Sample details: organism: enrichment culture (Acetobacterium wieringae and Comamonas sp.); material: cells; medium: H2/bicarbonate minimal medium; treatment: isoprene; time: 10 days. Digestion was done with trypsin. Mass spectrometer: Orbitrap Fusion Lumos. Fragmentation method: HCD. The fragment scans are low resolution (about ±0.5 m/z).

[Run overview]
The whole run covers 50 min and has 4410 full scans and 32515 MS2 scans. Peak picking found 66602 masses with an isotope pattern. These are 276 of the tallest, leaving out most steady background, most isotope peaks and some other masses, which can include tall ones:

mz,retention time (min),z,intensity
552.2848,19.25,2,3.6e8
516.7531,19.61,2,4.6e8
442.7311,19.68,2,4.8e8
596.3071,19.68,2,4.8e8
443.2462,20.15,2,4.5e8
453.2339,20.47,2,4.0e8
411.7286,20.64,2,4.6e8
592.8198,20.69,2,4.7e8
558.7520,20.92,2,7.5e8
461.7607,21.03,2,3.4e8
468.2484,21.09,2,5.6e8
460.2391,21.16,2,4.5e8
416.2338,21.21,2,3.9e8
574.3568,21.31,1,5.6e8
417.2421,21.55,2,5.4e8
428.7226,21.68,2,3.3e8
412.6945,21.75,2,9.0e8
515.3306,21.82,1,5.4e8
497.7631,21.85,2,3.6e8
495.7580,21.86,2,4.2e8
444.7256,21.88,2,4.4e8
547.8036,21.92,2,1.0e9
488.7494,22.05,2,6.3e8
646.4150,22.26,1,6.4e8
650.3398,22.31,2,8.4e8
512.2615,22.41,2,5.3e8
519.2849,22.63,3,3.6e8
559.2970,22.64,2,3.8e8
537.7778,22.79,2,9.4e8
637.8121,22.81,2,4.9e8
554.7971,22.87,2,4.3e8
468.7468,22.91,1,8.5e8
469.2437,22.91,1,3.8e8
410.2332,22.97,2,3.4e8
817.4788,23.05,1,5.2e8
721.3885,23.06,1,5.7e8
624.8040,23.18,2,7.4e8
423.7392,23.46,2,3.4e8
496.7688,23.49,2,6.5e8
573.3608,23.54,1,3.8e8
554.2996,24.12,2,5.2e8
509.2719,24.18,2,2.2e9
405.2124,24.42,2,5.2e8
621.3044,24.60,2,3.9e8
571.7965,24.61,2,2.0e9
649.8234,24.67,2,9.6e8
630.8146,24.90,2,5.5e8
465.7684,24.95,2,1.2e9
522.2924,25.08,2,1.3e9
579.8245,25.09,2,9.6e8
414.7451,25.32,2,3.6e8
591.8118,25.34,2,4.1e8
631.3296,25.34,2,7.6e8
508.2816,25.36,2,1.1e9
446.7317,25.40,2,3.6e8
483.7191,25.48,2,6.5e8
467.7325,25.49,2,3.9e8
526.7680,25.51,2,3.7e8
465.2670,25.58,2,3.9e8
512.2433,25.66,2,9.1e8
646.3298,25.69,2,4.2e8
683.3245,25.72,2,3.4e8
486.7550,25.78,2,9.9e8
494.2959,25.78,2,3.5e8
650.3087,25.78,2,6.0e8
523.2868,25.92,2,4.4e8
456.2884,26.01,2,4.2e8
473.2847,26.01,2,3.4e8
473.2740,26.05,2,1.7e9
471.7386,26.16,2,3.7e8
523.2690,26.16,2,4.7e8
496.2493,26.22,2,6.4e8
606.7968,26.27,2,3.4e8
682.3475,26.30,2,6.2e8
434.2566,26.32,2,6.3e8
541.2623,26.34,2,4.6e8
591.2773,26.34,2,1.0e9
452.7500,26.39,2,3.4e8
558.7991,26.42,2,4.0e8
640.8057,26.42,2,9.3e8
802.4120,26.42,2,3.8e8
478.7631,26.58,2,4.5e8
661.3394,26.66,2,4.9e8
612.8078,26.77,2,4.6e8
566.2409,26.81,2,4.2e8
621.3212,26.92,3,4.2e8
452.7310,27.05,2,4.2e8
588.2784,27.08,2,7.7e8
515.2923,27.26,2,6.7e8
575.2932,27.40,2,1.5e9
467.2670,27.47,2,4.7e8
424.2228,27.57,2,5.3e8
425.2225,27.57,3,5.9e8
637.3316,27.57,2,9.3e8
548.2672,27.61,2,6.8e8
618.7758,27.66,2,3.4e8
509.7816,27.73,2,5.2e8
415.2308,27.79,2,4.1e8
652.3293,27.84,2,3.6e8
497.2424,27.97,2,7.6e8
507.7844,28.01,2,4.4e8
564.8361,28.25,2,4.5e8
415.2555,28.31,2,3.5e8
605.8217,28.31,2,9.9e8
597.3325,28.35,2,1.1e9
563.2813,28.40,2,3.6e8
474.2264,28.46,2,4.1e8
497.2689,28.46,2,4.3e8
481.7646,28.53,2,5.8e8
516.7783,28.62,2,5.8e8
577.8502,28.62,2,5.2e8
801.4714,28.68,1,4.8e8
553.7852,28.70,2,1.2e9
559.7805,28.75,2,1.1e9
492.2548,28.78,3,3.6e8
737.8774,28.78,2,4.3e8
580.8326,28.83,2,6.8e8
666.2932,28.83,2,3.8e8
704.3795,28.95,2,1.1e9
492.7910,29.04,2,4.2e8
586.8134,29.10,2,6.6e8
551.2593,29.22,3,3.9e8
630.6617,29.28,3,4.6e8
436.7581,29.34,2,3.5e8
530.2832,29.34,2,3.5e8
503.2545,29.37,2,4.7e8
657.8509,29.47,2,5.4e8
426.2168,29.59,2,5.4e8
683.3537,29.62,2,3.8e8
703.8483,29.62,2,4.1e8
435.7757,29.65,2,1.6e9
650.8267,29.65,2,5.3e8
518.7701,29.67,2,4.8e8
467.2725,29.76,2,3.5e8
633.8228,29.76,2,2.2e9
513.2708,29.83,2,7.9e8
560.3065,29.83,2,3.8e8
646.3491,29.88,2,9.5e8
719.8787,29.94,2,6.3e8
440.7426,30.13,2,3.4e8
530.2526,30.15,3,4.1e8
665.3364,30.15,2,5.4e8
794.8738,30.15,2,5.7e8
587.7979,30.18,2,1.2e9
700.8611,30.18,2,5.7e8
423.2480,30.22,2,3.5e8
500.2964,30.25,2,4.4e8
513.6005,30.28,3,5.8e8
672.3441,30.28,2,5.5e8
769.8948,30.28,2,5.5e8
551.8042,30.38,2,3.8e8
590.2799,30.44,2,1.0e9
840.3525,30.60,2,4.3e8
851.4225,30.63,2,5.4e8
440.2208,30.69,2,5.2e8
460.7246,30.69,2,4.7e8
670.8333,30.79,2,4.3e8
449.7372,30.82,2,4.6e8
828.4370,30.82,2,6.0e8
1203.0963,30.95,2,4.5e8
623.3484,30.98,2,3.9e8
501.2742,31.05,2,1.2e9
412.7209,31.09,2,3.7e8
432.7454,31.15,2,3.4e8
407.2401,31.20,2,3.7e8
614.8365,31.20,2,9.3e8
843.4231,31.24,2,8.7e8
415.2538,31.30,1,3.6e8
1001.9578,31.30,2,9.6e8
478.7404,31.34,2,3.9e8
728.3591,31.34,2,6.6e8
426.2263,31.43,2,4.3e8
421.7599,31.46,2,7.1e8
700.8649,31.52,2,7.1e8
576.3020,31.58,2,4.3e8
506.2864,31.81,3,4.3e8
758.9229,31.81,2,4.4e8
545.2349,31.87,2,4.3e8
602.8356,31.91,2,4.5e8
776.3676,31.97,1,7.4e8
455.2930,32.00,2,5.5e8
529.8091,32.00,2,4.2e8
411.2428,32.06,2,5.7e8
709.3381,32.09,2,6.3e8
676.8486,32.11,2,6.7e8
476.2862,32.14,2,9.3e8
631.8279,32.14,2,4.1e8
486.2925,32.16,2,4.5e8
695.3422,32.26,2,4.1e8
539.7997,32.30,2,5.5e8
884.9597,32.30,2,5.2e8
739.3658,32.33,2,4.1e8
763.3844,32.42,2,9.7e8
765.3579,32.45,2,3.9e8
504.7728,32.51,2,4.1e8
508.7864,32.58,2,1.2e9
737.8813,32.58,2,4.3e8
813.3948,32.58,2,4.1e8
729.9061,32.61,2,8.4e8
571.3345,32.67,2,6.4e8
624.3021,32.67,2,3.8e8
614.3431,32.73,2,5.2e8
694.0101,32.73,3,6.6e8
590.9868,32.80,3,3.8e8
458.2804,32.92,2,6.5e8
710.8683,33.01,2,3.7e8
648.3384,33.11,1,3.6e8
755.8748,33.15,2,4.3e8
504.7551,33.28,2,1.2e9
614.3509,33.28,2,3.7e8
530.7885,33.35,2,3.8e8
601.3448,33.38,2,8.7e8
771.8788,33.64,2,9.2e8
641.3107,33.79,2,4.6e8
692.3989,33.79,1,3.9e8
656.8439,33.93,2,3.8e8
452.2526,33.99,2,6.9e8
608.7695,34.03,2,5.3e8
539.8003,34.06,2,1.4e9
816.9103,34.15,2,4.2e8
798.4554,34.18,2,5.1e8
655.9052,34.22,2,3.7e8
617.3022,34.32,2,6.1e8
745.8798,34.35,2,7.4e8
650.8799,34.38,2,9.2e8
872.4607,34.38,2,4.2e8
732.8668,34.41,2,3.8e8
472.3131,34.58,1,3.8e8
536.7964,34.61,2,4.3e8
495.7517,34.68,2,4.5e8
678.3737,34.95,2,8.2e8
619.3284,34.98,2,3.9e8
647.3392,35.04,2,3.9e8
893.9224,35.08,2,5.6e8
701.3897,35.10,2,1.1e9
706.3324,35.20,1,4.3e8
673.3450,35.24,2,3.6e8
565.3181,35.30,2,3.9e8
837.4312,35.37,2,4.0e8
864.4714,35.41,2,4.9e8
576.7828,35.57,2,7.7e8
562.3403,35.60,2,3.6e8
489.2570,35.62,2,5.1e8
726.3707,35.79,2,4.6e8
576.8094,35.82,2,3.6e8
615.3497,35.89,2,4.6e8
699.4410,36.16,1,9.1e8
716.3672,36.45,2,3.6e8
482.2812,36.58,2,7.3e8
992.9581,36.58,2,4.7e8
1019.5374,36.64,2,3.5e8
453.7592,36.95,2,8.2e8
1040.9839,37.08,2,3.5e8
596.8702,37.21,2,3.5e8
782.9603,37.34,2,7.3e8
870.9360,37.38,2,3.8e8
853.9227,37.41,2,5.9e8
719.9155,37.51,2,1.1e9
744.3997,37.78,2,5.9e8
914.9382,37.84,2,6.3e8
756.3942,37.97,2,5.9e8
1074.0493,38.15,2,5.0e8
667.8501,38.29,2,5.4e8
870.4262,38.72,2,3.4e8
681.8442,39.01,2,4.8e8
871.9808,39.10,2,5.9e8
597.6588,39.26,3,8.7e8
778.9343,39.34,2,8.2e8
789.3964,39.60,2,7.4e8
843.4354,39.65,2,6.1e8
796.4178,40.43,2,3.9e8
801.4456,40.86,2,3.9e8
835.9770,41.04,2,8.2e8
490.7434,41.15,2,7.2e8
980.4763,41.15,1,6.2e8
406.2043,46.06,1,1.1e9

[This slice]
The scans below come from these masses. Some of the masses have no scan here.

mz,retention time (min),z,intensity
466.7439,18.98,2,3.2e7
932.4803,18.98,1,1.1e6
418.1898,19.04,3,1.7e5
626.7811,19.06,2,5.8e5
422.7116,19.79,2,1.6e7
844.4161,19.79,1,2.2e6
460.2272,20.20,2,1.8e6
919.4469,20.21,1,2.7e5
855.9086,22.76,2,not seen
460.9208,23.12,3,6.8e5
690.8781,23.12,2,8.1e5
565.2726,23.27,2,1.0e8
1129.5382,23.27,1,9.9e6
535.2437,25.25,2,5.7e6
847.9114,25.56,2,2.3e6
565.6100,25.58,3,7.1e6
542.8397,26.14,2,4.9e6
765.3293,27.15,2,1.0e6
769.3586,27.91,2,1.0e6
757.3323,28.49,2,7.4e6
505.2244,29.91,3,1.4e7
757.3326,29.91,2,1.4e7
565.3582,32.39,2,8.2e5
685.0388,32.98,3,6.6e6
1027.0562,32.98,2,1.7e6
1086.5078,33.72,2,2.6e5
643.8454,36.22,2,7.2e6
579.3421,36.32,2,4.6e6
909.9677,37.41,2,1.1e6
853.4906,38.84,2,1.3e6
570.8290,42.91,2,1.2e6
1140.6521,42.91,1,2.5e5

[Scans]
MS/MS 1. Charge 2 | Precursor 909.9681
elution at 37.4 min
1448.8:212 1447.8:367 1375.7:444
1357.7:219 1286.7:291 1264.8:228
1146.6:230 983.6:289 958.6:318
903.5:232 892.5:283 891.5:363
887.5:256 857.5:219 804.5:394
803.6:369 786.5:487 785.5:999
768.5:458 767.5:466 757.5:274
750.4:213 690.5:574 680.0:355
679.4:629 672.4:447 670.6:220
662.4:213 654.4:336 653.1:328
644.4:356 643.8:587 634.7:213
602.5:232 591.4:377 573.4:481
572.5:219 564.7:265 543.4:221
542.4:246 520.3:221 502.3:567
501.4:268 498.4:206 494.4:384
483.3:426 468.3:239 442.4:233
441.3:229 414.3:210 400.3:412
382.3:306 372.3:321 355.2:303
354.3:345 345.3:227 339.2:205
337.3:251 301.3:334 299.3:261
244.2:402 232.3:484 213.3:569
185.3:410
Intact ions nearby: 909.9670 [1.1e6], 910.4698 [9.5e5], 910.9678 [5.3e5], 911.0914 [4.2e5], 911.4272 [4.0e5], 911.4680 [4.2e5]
Best match: ENGVTGGGLPTYGTAVLVN - confident
Annotated peaks: 232.3 (y2), 345.3 (y3), 244.2 (b2), 301.3 (b3), 400.3 (b4), 501.4 (b5), 672.4 (b8), 785.5 (b9), 983.6 (b11), 1146.6 (b12), 1375.7 (b15), 498.4 (y5-17), 382.3 (b4-18), 483.3 (b5-18), 654.4 (b8-18), 767.5 (b9-18), 1286.7 (b14-18), 1357.7 (b15-18), 372.3 (a4), 644.4 (a8), 757.5 (a9), 786.5 (b9 13C)

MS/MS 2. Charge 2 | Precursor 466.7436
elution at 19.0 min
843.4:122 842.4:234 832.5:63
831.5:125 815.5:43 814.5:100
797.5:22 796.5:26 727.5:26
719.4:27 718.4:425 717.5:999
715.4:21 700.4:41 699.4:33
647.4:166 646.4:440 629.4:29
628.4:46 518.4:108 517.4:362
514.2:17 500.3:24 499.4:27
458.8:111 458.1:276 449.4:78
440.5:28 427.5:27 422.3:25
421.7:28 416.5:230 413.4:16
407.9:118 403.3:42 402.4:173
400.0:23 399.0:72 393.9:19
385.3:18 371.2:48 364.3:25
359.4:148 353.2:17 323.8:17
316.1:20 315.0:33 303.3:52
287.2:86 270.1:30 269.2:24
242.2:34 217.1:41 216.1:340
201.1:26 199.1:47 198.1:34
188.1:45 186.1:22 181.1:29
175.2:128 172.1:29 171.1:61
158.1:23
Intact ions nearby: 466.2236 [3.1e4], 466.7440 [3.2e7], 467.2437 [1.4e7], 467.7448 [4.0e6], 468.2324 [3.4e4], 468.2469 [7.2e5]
Best match: SQAETLQR - confident
Annotated peaks: 175.2 (y1), 303.3 (y2), 416.5 (y3), 517.4 (y4), 646.4 (y5), 717.5 (y6), 359.4 (y6^2+), 216.1 (b2), 287.2 (b3), 158.1 (y1-17), 628.4 (y5-18), 699.4 (y6-18), 700.4 (y6-17), 198.1 (b2-18), 199.1 (b2-17), 269.2 (b3-18), 270.1 (b3-17), 188.1 (a2), 458.1 (p-18^2+), 518.4 (y4 13C), 647.4 (y5 13C), 718.4 (y6 13C)

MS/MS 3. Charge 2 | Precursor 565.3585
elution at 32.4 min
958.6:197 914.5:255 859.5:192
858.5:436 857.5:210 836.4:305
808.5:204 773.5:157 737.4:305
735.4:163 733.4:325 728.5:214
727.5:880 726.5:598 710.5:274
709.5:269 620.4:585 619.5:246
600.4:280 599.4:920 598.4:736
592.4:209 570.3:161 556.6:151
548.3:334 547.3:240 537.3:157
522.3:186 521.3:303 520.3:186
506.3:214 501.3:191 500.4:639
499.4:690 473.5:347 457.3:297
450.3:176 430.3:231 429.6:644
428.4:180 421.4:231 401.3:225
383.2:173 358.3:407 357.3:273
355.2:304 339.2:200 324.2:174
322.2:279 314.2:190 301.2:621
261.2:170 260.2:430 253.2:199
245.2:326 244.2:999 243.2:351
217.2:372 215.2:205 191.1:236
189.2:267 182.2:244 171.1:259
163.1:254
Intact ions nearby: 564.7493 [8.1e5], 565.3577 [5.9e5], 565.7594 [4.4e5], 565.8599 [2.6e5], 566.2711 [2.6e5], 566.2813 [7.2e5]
Best match: IAHALLPIPGK - likely or IPLPPLPVQR - unlikely
Another sequence also explains some of the peaks.
Annotated peaks (top candidate): 301.2 (y3), 737.4 (y7), 808.5 (y8), 473.5 (y9^2+), 322.2 (b3), 506.3 (b5), 619.5 (b6), 556.6 (p-18^2+)

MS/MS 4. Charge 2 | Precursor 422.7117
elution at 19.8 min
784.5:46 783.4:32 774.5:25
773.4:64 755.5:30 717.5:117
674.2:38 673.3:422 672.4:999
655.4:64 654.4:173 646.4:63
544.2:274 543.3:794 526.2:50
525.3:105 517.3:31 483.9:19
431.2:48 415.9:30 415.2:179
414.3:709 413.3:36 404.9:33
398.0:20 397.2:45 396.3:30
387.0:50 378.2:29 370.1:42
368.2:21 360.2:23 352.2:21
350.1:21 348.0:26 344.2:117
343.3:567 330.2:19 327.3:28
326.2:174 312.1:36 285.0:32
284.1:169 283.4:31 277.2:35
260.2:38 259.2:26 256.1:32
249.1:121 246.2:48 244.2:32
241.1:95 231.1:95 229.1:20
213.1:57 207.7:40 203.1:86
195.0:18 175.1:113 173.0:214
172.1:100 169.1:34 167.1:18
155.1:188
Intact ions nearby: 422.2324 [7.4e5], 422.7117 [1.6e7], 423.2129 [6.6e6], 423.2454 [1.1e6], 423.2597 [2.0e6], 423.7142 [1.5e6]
Best match: ATEEAPAR - confident
Annotated peaks: 175.1 (y1), 246.2 (y2), 343.3 (y3), 414.3 (y4), 543.3 (y5), 672.4 (y6), 773.4 (y7), 173.0 (b2), 431.2 (b4), 326.2 (y3-17), 396.3 (y4-18), 397.2 (y4-17), 525.3 (y5-18), 654.4 (y6-18), 155.1 (b2-18), 284.1 (b3-18), 415.2 (y4 13C), 544.2 (y5 13C), 673.3 (y6 13C), 774.5 (y7 13C)

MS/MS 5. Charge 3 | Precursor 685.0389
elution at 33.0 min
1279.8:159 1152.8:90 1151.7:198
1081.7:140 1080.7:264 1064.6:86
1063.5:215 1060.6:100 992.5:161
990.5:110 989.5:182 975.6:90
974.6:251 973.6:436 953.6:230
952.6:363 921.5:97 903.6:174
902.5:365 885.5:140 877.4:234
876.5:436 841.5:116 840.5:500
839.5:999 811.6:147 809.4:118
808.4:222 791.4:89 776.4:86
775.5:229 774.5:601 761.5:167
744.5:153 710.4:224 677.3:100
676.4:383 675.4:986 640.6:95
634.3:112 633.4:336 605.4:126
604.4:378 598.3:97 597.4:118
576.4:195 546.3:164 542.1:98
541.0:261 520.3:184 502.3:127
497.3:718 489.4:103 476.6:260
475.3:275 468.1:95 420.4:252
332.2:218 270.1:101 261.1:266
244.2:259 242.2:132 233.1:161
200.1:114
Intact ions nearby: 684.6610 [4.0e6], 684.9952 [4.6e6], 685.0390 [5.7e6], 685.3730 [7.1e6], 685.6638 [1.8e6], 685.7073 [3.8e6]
Best match: IRPETLELQAQVAESVNR - confident
Annotated peaks: 475.3 (y4), 604.4 (y5), 675.4 (y6), 774.5 (y7), 902.5 (y8), 973.6 (y9), 270.1 (b2), 597.4 (b5), 710.4 (b6), 839.5 (b7), 420.4 (b7^2+), 952.6 (b8), 1080.7 (b9), 541.0 (b9^2+), 1151.7 (b10), 576.4 (b10^2+), 1279.8 (b11), 640.6 (b11^2+), 885.5 (y8-17), 242.2 (a2), 811.6 (a7), 605.4 (y5 13C), 676.4 (y6 13C), 775.5 (y7 13C), 840.5 (b7 13C), 903.6 (y8 13C), 953.6 (b8 13C), 974.6 (y9 13C), 1081.7 (b9 13C), 1152.8 (b10 13C)

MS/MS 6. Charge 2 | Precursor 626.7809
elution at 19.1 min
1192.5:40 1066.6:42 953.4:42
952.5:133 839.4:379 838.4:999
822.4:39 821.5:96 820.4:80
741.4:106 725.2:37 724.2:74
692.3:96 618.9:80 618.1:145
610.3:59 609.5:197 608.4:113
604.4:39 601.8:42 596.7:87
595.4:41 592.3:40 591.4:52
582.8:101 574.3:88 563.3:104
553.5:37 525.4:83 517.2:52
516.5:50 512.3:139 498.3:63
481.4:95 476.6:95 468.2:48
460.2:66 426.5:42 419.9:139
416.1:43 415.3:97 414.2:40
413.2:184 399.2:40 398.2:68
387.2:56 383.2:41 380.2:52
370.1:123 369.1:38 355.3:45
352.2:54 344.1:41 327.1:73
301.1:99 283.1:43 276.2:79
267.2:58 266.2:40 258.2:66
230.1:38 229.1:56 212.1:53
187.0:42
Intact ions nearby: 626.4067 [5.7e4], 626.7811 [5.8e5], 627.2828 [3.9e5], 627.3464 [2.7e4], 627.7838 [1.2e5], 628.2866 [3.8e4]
Best match: ADNNPNDVHEK - confident
Annotated peaks: 276.2 (y2), 413.2 (y3), 512.3 (y4), 741.4 (y6), 838.4 (y7), 419.9 (y7^2+), 952.5 (y8), 476.6 (y8^2+), 1066.6 (y9), 591.4 (y10^2+), 187.0 (b2), 301.1 (b3), 415.3 (b4), 258.2 (y2-18), 820.4 (y7-18), 821.5 (y7-17), 283.1 (b3-18), 398.2 (b4-17), 608.4 (b6-18), 387.2 (a4), 618.1 (p-18^2+), 414.2 (y3 13C), 839.4 (y7 13C), 953.4 (y8 13C)

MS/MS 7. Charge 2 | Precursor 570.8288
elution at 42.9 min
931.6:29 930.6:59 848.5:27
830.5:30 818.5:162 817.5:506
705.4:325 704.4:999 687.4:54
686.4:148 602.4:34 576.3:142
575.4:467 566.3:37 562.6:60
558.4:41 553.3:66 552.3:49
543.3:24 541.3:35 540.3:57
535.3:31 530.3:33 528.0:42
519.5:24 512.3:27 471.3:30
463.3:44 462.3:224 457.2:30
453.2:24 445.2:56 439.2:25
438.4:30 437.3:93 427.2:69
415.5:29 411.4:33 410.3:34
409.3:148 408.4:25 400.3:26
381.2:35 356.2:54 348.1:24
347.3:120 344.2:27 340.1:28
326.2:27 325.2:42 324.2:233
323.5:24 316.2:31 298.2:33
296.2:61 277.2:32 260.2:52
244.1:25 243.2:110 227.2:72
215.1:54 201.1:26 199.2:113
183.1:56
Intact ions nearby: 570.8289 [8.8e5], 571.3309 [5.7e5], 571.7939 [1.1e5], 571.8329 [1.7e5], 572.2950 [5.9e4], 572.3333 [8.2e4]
Best match: [Gln->pyro-Glu]-QVLLEIDSLK - confident
Annotated peaks: 260.2 (y2), 347.3 (y3), 462.3 (y4), 575.4 (y5), 704.4 (y6), 817.5 (y7), 930.6 (y8), 324.2 (b3), 437.3 (b4), 566.3 (b5), 243.2 (y2-17), 558.4 (y5-17), 686.4 (y6-18), 183.1 (a2), 296.2 (a3), 409.3 (a4 or y7^2+), 438.4 (b4 13C), 463.3 (y4 13C), 576.3 (y5 13C), 705.4 (y6 13C), 818.5 (y7 13C), 931.6 (y8 13C)

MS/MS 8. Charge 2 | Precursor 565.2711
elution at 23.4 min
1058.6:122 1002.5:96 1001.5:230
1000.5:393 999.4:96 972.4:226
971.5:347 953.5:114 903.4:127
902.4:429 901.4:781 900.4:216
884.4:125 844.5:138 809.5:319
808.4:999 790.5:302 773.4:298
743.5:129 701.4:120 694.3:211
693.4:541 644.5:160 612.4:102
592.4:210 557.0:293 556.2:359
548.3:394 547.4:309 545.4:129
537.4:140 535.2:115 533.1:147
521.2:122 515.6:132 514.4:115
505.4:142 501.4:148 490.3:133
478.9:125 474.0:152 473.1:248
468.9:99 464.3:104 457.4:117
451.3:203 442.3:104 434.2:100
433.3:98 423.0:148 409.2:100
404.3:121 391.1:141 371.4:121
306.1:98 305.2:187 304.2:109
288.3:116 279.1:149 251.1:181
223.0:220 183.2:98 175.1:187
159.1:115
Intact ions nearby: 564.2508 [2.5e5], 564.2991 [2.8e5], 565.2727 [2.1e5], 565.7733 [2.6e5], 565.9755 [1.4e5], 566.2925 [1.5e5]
Best match: ASYDTSTVSAK - confident
Annotated peaks: 305.2 (y3), 404.3 (y4), 505.4 (y5), 592.4 (y6), 693.4 (y7), 808.4 (y8), 971.5 (y9), 1058.6 (y10), 159.1 (b2), 953.5 (y9-18), 304.2 (b3-18), 409.2 (a4), 884.4 (a9), 556.2 (p-18^2+), 694.3 (y7 13C), 809.5 (y8 13C), 972.4 (y9 13C)

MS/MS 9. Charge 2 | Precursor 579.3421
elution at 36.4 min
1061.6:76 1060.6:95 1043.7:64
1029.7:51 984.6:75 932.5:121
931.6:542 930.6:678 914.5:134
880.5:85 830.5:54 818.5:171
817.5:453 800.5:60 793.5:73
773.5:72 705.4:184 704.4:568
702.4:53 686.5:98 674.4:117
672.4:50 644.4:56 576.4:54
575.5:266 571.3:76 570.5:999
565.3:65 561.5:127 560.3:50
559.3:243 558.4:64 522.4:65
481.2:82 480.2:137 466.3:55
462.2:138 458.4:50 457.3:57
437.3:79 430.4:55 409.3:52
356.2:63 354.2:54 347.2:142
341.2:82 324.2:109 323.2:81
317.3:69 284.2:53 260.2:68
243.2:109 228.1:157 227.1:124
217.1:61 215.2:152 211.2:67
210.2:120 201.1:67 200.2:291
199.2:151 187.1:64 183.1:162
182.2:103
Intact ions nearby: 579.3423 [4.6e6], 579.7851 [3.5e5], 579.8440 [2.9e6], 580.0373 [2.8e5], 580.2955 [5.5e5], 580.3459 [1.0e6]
Compared with scan 7, the neutral mass is about 17.03 Da heavier. Shared peaks include scan 7's y2, y3, y4, y5, y6, y7 and y8. Moved by the same mass: scan 7's b3 to 341.2.
Best match: QVLLEIDSLK - confident
Annotated peaks: 260.2 (y2), 347.2 (y3), 462.2 (y4), 575.5 (y5), 704.4 (y6), 817.5 (y7), 409.3 (y7^2+), 930.6 (y8), 1029.7 (y9), 228.1 (b2), 341.2 (b3), 243.2 (y2-17), 558.4 (y5-17), 800.5 (y7-17), 210.2 (b2-18), 323.2 (b3-18), 324.2 (b3-17), 437.3 (b4-17), 565.3 (b5-18), 793.5 (b7-18), 880.5 (b8-18), 200.2 (a2), 570.5 (p-18^2+), 576.4 (y5 13C), 705.4 (y6 13C), 818.5 (y7 13C)

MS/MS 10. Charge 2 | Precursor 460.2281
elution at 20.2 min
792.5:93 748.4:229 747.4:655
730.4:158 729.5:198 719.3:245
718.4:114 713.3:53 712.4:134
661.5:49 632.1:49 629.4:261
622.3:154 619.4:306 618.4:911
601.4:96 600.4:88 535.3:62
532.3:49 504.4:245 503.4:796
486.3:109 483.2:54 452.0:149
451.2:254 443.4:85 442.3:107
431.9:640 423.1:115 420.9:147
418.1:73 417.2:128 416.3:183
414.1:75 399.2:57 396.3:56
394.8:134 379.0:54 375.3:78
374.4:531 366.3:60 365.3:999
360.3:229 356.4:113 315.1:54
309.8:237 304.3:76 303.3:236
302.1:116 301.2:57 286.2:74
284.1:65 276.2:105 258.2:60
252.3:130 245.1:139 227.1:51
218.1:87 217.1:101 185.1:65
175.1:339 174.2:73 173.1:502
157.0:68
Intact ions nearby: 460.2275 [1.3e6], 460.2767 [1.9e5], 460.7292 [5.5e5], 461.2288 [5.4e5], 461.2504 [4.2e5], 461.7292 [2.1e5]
Best match: GDEDSLKR - confident
Annotated peaks: 175.1 (y1), 303.3 (y2), 416.3 (y3), 503.4 (y4), 252.3 (y4^2+), 618.4 (y5), 309.8 (y5^2+), 747.4 (y6), 374.4 (y6^2+), 431.9 (y7^2+), 173.1 (b2), 302.1 (b3), 286.2 (y2-17), 600.4 (y5-18), 601.4 (y5-17), 729.5 (y6-18), 284.1 (b3-18), 486.3 (y4-17 or b5-18), 451.2 (p-18^2+), 504.4 (y4 13C), 619.4 (y5 13C), 748.4 (y6 13C)

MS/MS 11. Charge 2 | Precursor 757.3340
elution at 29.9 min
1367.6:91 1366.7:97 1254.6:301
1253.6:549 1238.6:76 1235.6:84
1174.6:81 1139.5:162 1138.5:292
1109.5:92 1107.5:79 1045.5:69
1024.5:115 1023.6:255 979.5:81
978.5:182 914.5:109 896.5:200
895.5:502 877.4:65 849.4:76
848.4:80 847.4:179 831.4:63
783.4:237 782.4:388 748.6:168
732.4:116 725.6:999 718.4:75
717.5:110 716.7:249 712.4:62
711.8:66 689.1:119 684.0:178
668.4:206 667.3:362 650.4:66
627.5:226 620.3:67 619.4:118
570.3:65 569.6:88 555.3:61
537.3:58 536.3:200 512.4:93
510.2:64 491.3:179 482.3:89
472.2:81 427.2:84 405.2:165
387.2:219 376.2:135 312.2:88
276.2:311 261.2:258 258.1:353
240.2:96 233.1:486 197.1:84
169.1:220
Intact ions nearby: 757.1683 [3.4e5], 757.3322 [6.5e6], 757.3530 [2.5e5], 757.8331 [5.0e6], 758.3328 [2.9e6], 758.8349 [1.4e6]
Best match: M[Oxidation]LDDKLDMMEEK - confident
Annotated peaks: 276.2 (y2), 405.2 (y3), 536.3 (y4), 667.3 (y5), 782.4 (y6), 895.5 (y7), 1023.6 (y8), 512.4 (y8^2+), 1138.5 (y9), 570.3 (y9^2+), 1253.6 (y10), 627.5 (y10^2+), 1366.7 (y11), 684.0 (y11^2+), 261.2 (b2), 376.2 (b3), 491.3 (b4), 619.4 (b5), 732.4 (b6), 847.4 (b7), 978.5 (b8), 1109.5 (b9), 555.3 (b9^2+), 1238.6 (b10), 1367.6 (b11), 387.2 (y3-18), 650.4 (y5-17), 877.4 (y7-18), 1235.6 (y10-18), 233.1 (a2), 748.6 (p-18^2+), 537.3 (y4 13C), 668.4 (y5 13C), 783.4 (y6 13C), 848.4 (b7 13C), 896.5 (y7 13C), 979.5 (b8 13C), 1024.5 (y8 13C), 1139.5 (y9 13C), 1254.6 (y10 13C)

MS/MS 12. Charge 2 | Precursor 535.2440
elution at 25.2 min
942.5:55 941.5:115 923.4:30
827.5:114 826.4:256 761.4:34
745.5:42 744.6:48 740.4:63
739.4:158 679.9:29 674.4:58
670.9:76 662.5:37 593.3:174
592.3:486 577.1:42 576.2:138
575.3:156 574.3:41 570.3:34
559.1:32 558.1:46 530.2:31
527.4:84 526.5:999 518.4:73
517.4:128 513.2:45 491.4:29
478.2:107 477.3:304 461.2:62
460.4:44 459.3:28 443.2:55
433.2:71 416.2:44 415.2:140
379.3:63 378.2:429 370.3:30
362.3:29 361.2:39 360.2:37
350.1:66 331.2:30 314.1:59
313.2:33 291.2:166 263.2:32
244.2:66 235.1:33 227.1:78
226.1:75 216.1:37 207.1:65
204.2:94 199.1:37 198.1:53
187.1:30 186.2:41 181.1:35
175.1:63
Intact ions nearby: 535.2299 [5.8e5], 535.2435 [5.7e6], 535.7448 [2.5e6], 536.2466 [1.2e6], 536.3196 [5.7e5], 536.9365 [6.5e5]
Best match: QDSFDVSSGK - confident
Annotated peaks: 204.2 (y2), 291.2 (y3), 378.2 (y4), 477.3 (y5), 592.3 (y6), 739.4 (y7), 826.4 (y8), 941.5 (y9), 244.2 (b2), 331.2 (b3), 478.2 (b4), 593.3 (b5), 186.2 (y2-18), 459.3 (y5-18), 574.3 (y6-18), 226.1 (b2-18), 227.1 (b2-17), 313.2 (b3-18), 314.1 (b3-17), 461.2 (b4-17), 674.4 (b6-18), 761.4 (b7-18), 216.1 (a2), 575.3 (b5-18 or y6-17), 526.5 (p-18^2+), 379.3 (y4 13C), 740.4 (y7 13C), 827.5 (y8 13C), 942.5 (y9 13C)

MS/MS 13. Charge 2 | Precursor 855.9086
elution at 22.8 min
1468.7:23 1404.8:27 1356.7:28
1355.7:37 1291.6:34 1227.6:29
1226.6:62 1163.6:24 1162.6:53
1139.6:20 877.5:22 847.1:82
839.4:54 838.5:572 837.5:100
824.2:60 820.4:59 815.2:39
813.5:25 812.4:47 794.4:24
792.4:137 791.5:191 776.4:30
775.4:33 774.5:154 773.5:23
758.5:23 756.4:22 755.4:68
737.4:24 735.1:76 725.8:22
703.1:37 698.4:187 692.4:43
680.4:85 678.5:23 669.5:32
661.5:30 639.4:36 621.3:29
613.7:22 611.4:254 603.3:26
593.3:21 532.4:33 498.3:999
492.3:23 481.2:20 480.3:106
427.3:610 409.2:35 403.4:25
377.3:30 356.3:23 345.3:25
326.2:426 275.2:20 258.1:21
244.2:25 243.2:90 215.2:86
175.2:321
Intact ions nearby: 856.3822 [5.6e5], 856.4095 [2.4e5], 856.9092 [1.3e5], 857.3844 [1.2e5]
Best match: EILESDM[Oxidation]TDEEKKK - probable
Annotated peaks: 275.2 (y2), 403.4 (y3), 532.4 (y4), 661.5 (y5), 877.5 (y7), 1139.6 (y9), 1226.6 (y10), 613.7 (y10^2+), 1355.7 (y11), 678.5 (y11^2+), 1468.7 (y12), 791.5 (y13^2+), 243.2 (b2), 356.3 (b3), 258.1 (y2-17), 758.5 (y6-18), 215.2 (a2), 847.1 (p-18^2+), 1227.6 (y10 13C), 1356.7 (y11 13C)

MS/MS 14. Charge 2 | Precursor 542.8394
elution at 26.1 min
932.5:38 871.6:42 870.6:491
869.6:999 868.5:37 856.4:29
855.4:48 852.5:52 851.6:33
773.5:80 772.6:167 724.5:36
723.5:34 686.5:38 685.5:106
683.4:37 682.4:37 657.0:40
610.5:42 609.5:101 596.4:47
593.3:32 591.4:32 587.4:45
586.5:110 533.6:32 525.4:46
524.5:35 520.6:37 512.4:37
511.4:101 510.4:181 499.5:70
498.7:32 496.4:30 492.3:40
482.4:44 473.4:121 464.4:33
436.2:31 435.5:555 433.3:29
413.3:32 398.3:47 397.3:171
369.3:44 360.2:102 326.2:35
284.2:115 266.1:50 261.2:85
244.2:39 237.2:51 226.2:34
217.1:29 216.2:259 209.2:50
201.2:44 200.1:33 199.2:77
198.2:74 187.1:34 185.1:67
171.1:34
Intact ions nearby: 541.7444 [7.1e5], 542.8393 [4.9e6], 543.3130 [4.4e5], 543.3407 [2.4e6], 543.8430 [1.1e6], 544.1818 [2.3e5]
Best match: SKPSVIIVNK - confident
Annotated peaks: 261.2 (y2), 360.2 (y3), 473.4 (y4), 586.5 (y5), 685.5 (y6), 772.6 (y7), 869.6 (y8), 435.5 (y8^2+), 216.2 (b2), 244.2 (y2-17), 851.6 (y8-18), 852.5 (y8-17), 198.2 (b2-18), 199.2 (b2-17), 482.4 (b5-17), 587.4 (y5 13C), 686.5 (y6 13C), 773.5 (y7 13C), 870.6 (y8 13C)

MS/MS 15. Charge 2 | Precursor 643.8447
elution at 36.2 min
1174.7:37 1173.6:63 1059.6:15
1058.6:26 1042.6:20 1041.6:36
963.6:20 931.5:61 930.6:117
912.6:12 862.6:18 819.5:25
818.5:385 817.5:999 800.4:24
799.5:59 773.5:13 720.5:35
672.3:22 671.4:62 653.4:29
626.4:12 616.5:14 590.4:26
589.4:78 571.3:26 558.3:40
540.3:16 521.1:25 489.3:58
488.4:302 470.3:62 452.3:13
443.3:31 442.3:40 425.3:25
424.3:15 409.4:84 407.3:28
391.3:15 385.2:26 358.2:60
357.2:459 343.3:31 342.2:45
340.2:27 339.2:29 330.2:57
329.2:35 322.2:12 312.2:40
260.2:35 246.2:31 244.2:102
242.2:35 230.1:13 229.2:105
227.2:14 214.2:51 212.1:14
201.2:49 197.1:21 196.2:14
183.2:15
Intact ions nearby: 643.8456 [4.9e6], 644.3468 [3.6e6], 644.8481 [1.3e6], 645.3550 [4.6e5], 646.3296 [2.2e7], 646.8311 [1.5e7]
Best match: IDQLPMTPMLK - confident
Annotated peaks: 260.2 (y2), 391.3 (y3), 488.4 (y4), 589.4 (y5), 720.5 (y6), 817.5 (y7), 409.4 (y7^2+), 930.6 (y8), 1058.6 (y9), 1173.6 (y10), 229.2 (b2), 357.2 (b3), 242.2 (y2-18), 571.3 (y5-18), 912.6 (y8-18), 1041.6 (y9-17), 339.2 (b3-18), 452.3 (b4-18), 201.2 (a2), 329.2 (a3), 442.3 (a4), 358.2 (b3 13C), 489.3 (y4 13C), 590.4 (y5 13C), 818.5 (y7 13C), 931.5 (y8 13C), 1042.6 (y9-17 13C), 1059.6 (y9 13C), 1174.7 (y10 13C)

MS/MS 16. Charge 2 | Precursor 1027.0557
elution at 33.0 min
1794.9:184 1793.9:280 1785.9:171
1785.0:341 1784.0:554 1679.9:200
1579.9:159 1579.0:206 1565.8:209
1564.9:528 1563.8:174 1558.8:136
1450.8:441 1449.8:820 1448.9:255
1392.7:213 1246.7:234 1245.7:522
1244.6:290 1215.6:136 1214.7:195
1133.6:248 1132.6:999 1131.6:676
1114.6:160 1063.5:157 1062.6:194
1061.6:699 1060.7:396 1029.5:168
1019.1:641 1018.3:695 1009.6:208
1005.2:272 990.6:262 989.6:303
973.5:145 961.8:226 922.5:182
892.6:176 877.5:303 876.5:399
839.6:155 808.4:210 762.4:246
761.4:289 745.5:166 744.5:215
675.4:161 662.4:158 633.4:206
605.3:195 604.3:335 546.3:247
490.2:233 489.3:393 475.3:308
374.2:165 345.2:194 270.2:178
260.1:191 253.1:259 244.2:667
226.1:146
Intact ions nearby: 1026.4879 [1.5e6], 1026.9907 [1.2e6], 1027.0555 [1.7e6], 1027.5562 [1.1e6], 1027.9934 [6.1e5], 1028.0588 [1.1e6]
Same neutral mass as scan 5, in a different charge state and at about the same time. The peaks in common include scan 5's b2, b7, y4, y5, y6 and y9.
Best match: IRPETLELQAQVAESVNR - probable
Annotated peaks: 475.3 (y4), 604.3 (y5), 675.4 (y6), 973.5 (y9), 1214.7 (y11), 1784.0 (y16), 892.6 (y16^2+), 270.2 (b2), 839.6 (b7), 1449.8 (b13), 1579.0 (b14), 253.1 (b2-17), 1018.3 (p-18^2+), 1215.6 (y11 13C), 1450.8 (b13 13C), 1579.9 (b14 13C), 1785.0 (y16 13C)

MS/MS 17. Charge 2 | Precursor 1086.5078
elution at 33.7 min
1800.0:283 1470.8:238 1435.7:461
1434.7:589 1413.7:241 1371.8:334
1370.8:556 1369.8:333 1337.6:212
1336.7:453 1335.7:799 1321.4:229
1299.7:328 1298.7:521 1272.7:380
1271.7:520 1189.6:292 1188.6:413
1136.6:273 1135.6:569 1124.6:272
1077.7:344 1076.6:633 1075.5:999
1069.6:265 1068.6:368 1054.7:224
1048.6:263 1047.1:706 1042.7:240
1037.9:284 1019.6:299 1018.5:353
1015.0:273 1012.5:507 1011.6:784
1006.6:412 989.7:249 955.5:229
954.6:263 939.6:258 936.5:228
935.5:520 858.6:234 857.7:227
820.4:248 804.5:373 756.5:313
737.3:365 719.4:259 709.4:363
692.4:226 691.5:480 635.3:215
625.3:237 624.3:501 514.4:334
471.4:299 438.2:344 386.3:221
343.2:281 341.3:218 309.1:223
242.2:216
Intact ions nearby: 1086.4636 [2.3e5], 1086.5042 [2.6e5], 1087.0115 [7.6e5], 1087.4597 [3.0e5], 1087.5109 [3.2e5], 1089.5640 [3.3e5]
Best match: VAGTGSNDTAYSIMLSQEAEK - probable
Annotated peaks: 691.5 (y6), 804.5 (y7), 935.5 (y8), 1048.6 (y9), 1135.6 (y10), 1298.7 (y11), 1369.8 (y12), 1470.8 (y13), 386.3 (b5), 1124.6 (b12), 692.4 (y6 13C), 936.5 (y8 13C), 1136.6 (y10 13C), 1299.7 (y11 13C)

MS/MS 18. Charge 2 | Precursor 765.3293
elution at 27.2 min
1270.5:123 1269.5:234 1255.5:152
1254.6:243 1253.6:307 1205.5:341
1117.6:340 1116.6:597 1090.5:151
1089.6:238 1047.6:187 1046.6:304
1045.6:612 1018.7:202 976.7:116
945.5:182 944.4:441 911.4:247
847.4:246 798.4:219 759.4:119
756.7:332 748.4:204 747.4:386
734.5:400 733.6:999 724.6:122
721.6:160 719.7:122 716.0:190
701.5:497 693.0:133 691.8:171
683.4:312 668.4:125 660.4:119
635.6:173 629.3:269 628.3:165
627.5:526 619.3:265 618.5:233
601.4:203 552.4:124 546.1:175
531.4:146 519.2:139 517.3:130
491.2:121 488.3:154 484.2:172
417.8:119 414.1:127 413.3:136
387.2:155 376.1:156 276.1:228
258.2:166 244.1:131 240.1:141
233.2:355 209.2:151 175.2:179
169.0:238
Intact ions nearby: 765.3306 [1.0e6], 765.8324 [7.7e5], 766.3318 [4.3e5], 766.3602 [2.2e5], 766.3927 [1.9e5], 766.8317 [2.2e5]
Compared with scan 11, this peptide measures about 15.99 Da heavier. Recurring here: scan 11's b3, b4, b5, b7 and y2. Moved by the same mass: scan 11's y4 to 552.4, y5 to 683.4, y6 to 798.4, y7 to 911.4, y10 to 1269.5.
Best match: M[Oxidation]LDDKLDMM[Oxidation]EEK - possible or M[Oxidation]LDDKLDM[Oxidation]MEEK - unlikely
Localization is not certain.
Annotated peaks (top candidate): 276.1 (y2), 552.4 (y4), 683.4 (y5), 798.4 (y6), 911.4 (y7), 1269.5 (y10), 635.6 (y10^2+), 691.8 (y11^2+), 376.1 (b3), 491.2 (b4), 619.3 (b5), 847.4 (b7), 233.2 (a2), 756.7 (p-18^2+), 1270.5 (y10 13C)

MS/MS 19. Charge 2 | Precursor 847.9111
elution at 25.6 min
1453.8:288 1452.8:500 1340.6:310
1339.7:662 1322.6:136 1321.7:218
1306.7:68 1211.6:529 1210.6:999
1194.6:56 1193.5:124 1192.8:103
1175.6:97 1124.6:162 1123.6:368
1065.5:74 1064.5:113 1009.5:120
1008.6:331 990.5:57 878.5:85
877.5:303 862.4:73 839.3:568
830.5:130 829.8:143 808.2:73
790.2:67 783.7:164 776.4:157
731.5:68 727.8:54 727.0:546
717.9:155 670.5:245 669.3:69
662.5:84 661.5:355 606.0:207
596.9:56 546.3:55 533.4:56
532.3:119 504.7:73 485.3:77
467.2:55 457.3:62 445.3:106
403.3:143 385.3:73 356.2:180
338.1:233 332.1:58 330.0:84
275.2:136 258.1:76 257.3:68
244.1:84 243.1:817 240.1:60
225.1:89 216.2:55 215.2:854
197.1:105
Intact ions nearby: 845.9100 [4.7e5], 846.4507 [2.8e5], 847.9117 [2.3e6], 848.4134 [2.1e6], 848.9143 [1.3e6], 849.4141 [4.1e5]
Relative to scan 13, this peptide measures about 15.99 Da lighter. Shared peaks include that scan's b2, b3, y2, y3, y4, y5 and y7. Shifted by that mass, divided by the ion's charge: scan 13's y9 to 1123.6, y10 to 1210.6, y10^2+ to 606.0, y11 to 1339.7, y11^2+ to 670.5.
Best match: EILESDMTDEEKKK - confident
Annotated peaks: 275.2 (y2), 403.3 (y3), 532.3 (y4), 661.5 (y5), 776.4 (y6), 877.5 (y7), 1008.6 (y8), 1123.6 (y9), 1210.6 (y10), 606.0 (y10^2+), 1339.7 (y11), 670.5 (y11^2+), 1452.8 (y12), 727.0 (y12^2+), 783.7 (y13^2+), 243.1 (b2), 356.2 (b3), 485.3 (b4), 257.3 (y2-18), 385.3 (y3-18), 990.5 (y8-18), 1193.5 (y10-17), 596.9 (y10-18^2+), 1321.7 (y11-18), 717.9 (y12-18^2+), 225.1 (b2-18), 338.1 (b3-18), 467.2 (b4-18), 669.3 (b6-18), 215.2 (a2), 457.3 (a4), 839.3 (p-18^2+), 533.4 (y4 13C), 662.5 (y5 13C), 878.5 (y7 13C), 1009.5 (y8 13C), 1124.6 (y9 13C), 1194.6 (y10-17 13C), 1211.6 (y10 13C), 1340.6 (y11 13C), 1453.8 (y12 13C)

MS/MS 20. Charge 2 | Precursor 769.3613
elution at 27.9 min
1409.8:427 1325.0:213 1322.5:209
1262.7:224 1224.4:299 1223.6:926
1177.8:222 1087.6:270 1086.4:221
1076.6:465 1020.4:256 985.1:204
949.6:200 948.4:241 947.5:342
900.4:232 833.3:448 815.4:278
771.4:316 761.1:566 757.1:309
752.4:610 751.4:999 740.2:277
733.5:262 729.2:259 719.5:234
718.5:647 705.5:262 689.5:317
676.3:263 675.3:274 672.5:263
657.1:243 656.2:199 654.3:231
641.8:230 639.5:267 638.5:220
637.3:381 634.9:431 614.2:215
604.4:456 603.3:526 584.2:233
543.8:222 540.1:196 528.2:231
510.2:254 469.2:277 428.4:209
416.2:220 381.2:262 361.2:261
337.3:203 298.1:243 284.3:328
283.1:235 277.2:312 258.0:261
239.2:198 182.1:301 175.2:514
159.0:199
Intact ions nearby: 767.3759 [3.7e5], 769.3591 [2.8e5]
Best match: unknown

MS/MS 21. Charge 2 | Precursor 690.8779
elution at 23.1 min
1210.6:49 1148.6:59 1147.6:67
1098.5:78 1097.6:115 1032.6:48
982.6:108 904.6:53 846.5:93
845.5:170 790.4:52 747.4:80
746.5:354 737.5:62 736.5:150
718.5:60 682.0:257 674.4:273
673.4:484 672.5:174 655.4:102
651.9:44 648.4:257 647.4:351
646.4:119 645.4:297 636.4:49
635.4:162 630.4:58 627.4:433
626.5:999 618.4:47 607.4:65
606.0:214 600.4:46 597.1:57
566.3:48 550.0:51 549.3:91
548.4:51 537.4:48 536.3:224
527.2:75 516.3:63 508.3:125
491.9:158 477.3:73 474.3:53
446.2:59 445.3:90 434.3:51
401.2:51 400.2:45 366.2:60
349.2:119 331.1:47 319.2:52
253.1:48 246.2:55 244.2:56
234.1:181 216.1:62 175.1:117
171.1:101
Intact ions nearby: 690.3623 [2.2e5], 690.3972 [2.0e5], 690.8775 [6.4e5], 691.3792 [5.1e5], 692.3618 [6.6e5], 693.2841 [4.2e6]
Best match: AVIDHVTPAKDSK - confident
Annotated peaks: 234.1 (y2), 349.2 (y3), 477.3 (y4), 548.4 (y5), 645.4 (y6), 746.5 (y7), 845.5 (y8), 982.6 (y9), 491.9 (y9^2+), 1097.6 (y10), 549.3 (y10^2+), 1210.6 (y11), 606.0 (y11^2+), 655.4 (y12^2+), 171.1 (b2), 536.3 (b5), 635.4 (b6), 736.5 (b7), 904.6 (b9), 1032.6 (b10), 1147.6 (b11), 216.1 (y2-18), 331.1 (y3-18), 718.5 (b7-18), 508.3 (a5), 607.4 (a6), 682.0 (p-18^2+), 537.4 (b5 13C), 636.4 (b6 13C), 646.4 (y6 13C), 737.5 (b7 13C), 747.4 (y7 13C), 846.5 (y8 13C), 1098.5 (y10 13C), 1148.6 (b11 13C)

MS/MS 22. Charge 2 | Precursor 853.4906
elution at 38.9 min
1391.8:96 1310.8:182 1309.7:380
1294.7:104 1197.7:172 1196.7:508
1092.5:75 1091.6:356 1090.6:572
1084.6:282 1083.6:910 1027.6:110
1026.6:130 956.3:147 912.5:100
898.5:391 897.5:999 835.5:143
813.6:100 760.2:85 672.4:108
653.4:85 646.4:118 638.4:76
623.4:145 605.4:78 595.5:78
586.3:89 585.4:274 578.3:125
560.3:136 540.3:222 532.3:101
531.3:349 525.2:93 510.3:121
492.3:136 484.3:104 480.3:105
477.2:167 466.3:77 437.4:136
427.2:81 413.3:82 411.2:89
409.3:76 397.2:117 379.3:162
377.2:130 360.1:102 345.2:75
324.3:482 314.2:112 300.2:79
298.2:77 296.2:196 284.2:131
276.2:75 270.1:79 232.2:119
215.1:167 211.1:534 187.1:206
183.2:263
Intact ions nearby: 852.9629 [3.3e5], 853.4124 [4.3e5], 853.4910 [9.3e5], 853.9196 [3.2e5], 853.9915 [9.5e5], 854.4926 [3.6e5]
Best match: SVPILLGEPQSPDLLK - confident
Annotated peaks: 585.4 (y5), 672.4 (y6), 897.5 (y8), 1026.6 (y9), 1083.6 (y10), 1196.7 (y11), 1309.7 (y12), 187.1 (b2), 284.2 (b3), 397.2 (b4), 510.3 (b5), 623.4 (b6), 379.3 (b4-18), 492.3 (b5-18), 605.4 (b6-18), 595.5 (a6), 586.3 (y5 13C), 898.5 (y8 13C), 1084.6 (y10 13C), 1197.7 (y11 13C), 1310.8 (y12 13C)

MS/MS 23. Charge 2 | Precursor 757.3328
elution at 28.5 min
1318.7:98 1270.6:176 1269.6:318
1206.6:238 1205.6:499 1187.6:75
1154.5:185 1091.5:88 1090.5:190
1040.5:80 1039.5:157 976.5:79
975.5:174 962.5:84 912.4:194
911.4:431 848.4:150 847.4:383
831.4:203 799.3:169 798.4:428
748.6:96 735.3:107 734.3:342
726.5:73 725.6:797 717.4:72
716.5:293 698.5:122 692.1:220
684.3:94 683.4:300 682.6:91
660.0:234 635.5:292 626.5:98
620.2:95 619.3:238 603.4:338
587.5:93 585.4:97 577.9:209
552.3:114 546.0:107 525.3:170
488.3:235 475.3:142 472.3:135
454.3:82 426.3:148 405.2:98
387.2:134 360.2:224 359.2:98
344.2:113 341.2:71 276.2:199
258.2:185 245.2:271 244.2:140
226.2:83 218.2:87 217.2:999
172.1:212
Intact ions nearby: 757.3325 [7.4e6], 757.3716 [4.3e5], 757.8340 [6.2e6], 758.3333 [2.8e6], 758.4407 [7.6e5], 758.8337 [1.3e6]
Best match: MLDDKLDMM[Oxidation]EEK - probable
Annotated peaks: 276.2 (y2), 405.2 (y3), 552.3 (y4), 683.4 (y5), 798.4 (y6), 911.4 (y7), 1039.5 (y8), 1154.5 (y9), 577.9 (y9^2+), 1269.6 (y10), 635.5 (y10^2+), 692.1 (y11^2+), 245.2 (b2), 360.2 (b3), 475.3 (b4), 603.4 (b5), 716.5 (b6), 831.4 (b7), 962.5 (b8), 258.2 (y2-18), 387.2 (y3-18), 698.5 (b6-18), 217.2 (a2), 748.6 (p-18^2+), 684.3 (y5 13C), 717.4 (b6 13C), 799.3 (y6 13C), 912.4 (y7 13C), 1040.5 (y8 13C), 1270.6 (y10 13C)

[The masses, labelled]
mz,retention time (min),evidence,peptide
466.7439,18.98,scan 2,SQAETLQR
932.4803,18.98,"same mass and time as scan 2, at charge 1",SQAETLQR
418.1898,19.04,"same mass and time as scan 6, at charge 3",ADNNPNDVHEK
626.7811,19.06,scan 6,ADNNPNDVHEK
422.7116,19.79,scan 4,ATEEAPAR
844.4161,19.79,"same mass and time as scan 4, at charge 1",ATEEAPAR
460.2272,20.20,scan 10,GDEDSLKR
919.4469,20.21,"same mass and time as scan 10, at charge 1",GDEDSLKR
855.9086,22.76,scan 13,EILESDM[Oxidation]TDEEKKK
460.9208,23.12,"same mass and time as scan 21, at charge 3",AVIDHVTPAKDSK
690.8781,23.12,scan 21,AVIDHVTPAKDSK
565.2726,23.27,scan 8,ASYDTSTVSAK
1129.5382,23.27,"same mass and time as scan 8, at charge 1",ASYDTSTVSAK
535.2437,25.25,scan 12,QDSFDVSSGK
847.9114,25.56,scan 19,EILESDMTDEEKKK
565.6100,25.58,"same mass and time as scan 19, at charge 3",EILESDMTDEEKKK
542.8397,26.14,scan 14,SKPSVIIVNK
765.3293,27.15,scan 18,M[Oxidation]LDDKLDMM[Oxidation]EEK (site uncertain)
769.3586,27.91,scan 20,unlabelled
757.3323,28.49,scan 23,MLDDKLDMM[Oxidation]EEK
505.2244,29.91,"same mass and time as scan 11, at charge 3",M[Oxidation]LDDKLDMMEEK
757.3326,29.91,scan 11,M[Oxidation]LDDKLDMMEEK
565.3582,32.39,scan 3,IAHALLPIPGK (uncertain)
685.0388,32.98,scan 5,IRPETLELQAQVAESVNR
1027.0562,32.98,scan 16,IRPETLELQAQVAESVNR
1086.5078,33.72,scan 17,VAGTGSNDTAYSIMLSQEAEK
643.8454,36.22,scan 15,IDQLPMTPMLK
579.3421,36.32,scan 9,QVLLEIDSLK
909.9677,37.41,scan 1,ENGVTGGGLPTYGTAVLVN
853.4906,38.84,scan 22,SVPILLGEPQSPDLLK
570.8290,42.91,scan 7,[Gln->pyro-Glu]-QVLLEIDSLK
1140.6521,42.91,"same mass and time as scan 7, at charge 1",[Gln->pyro-Glu]-QVLLEIDSLK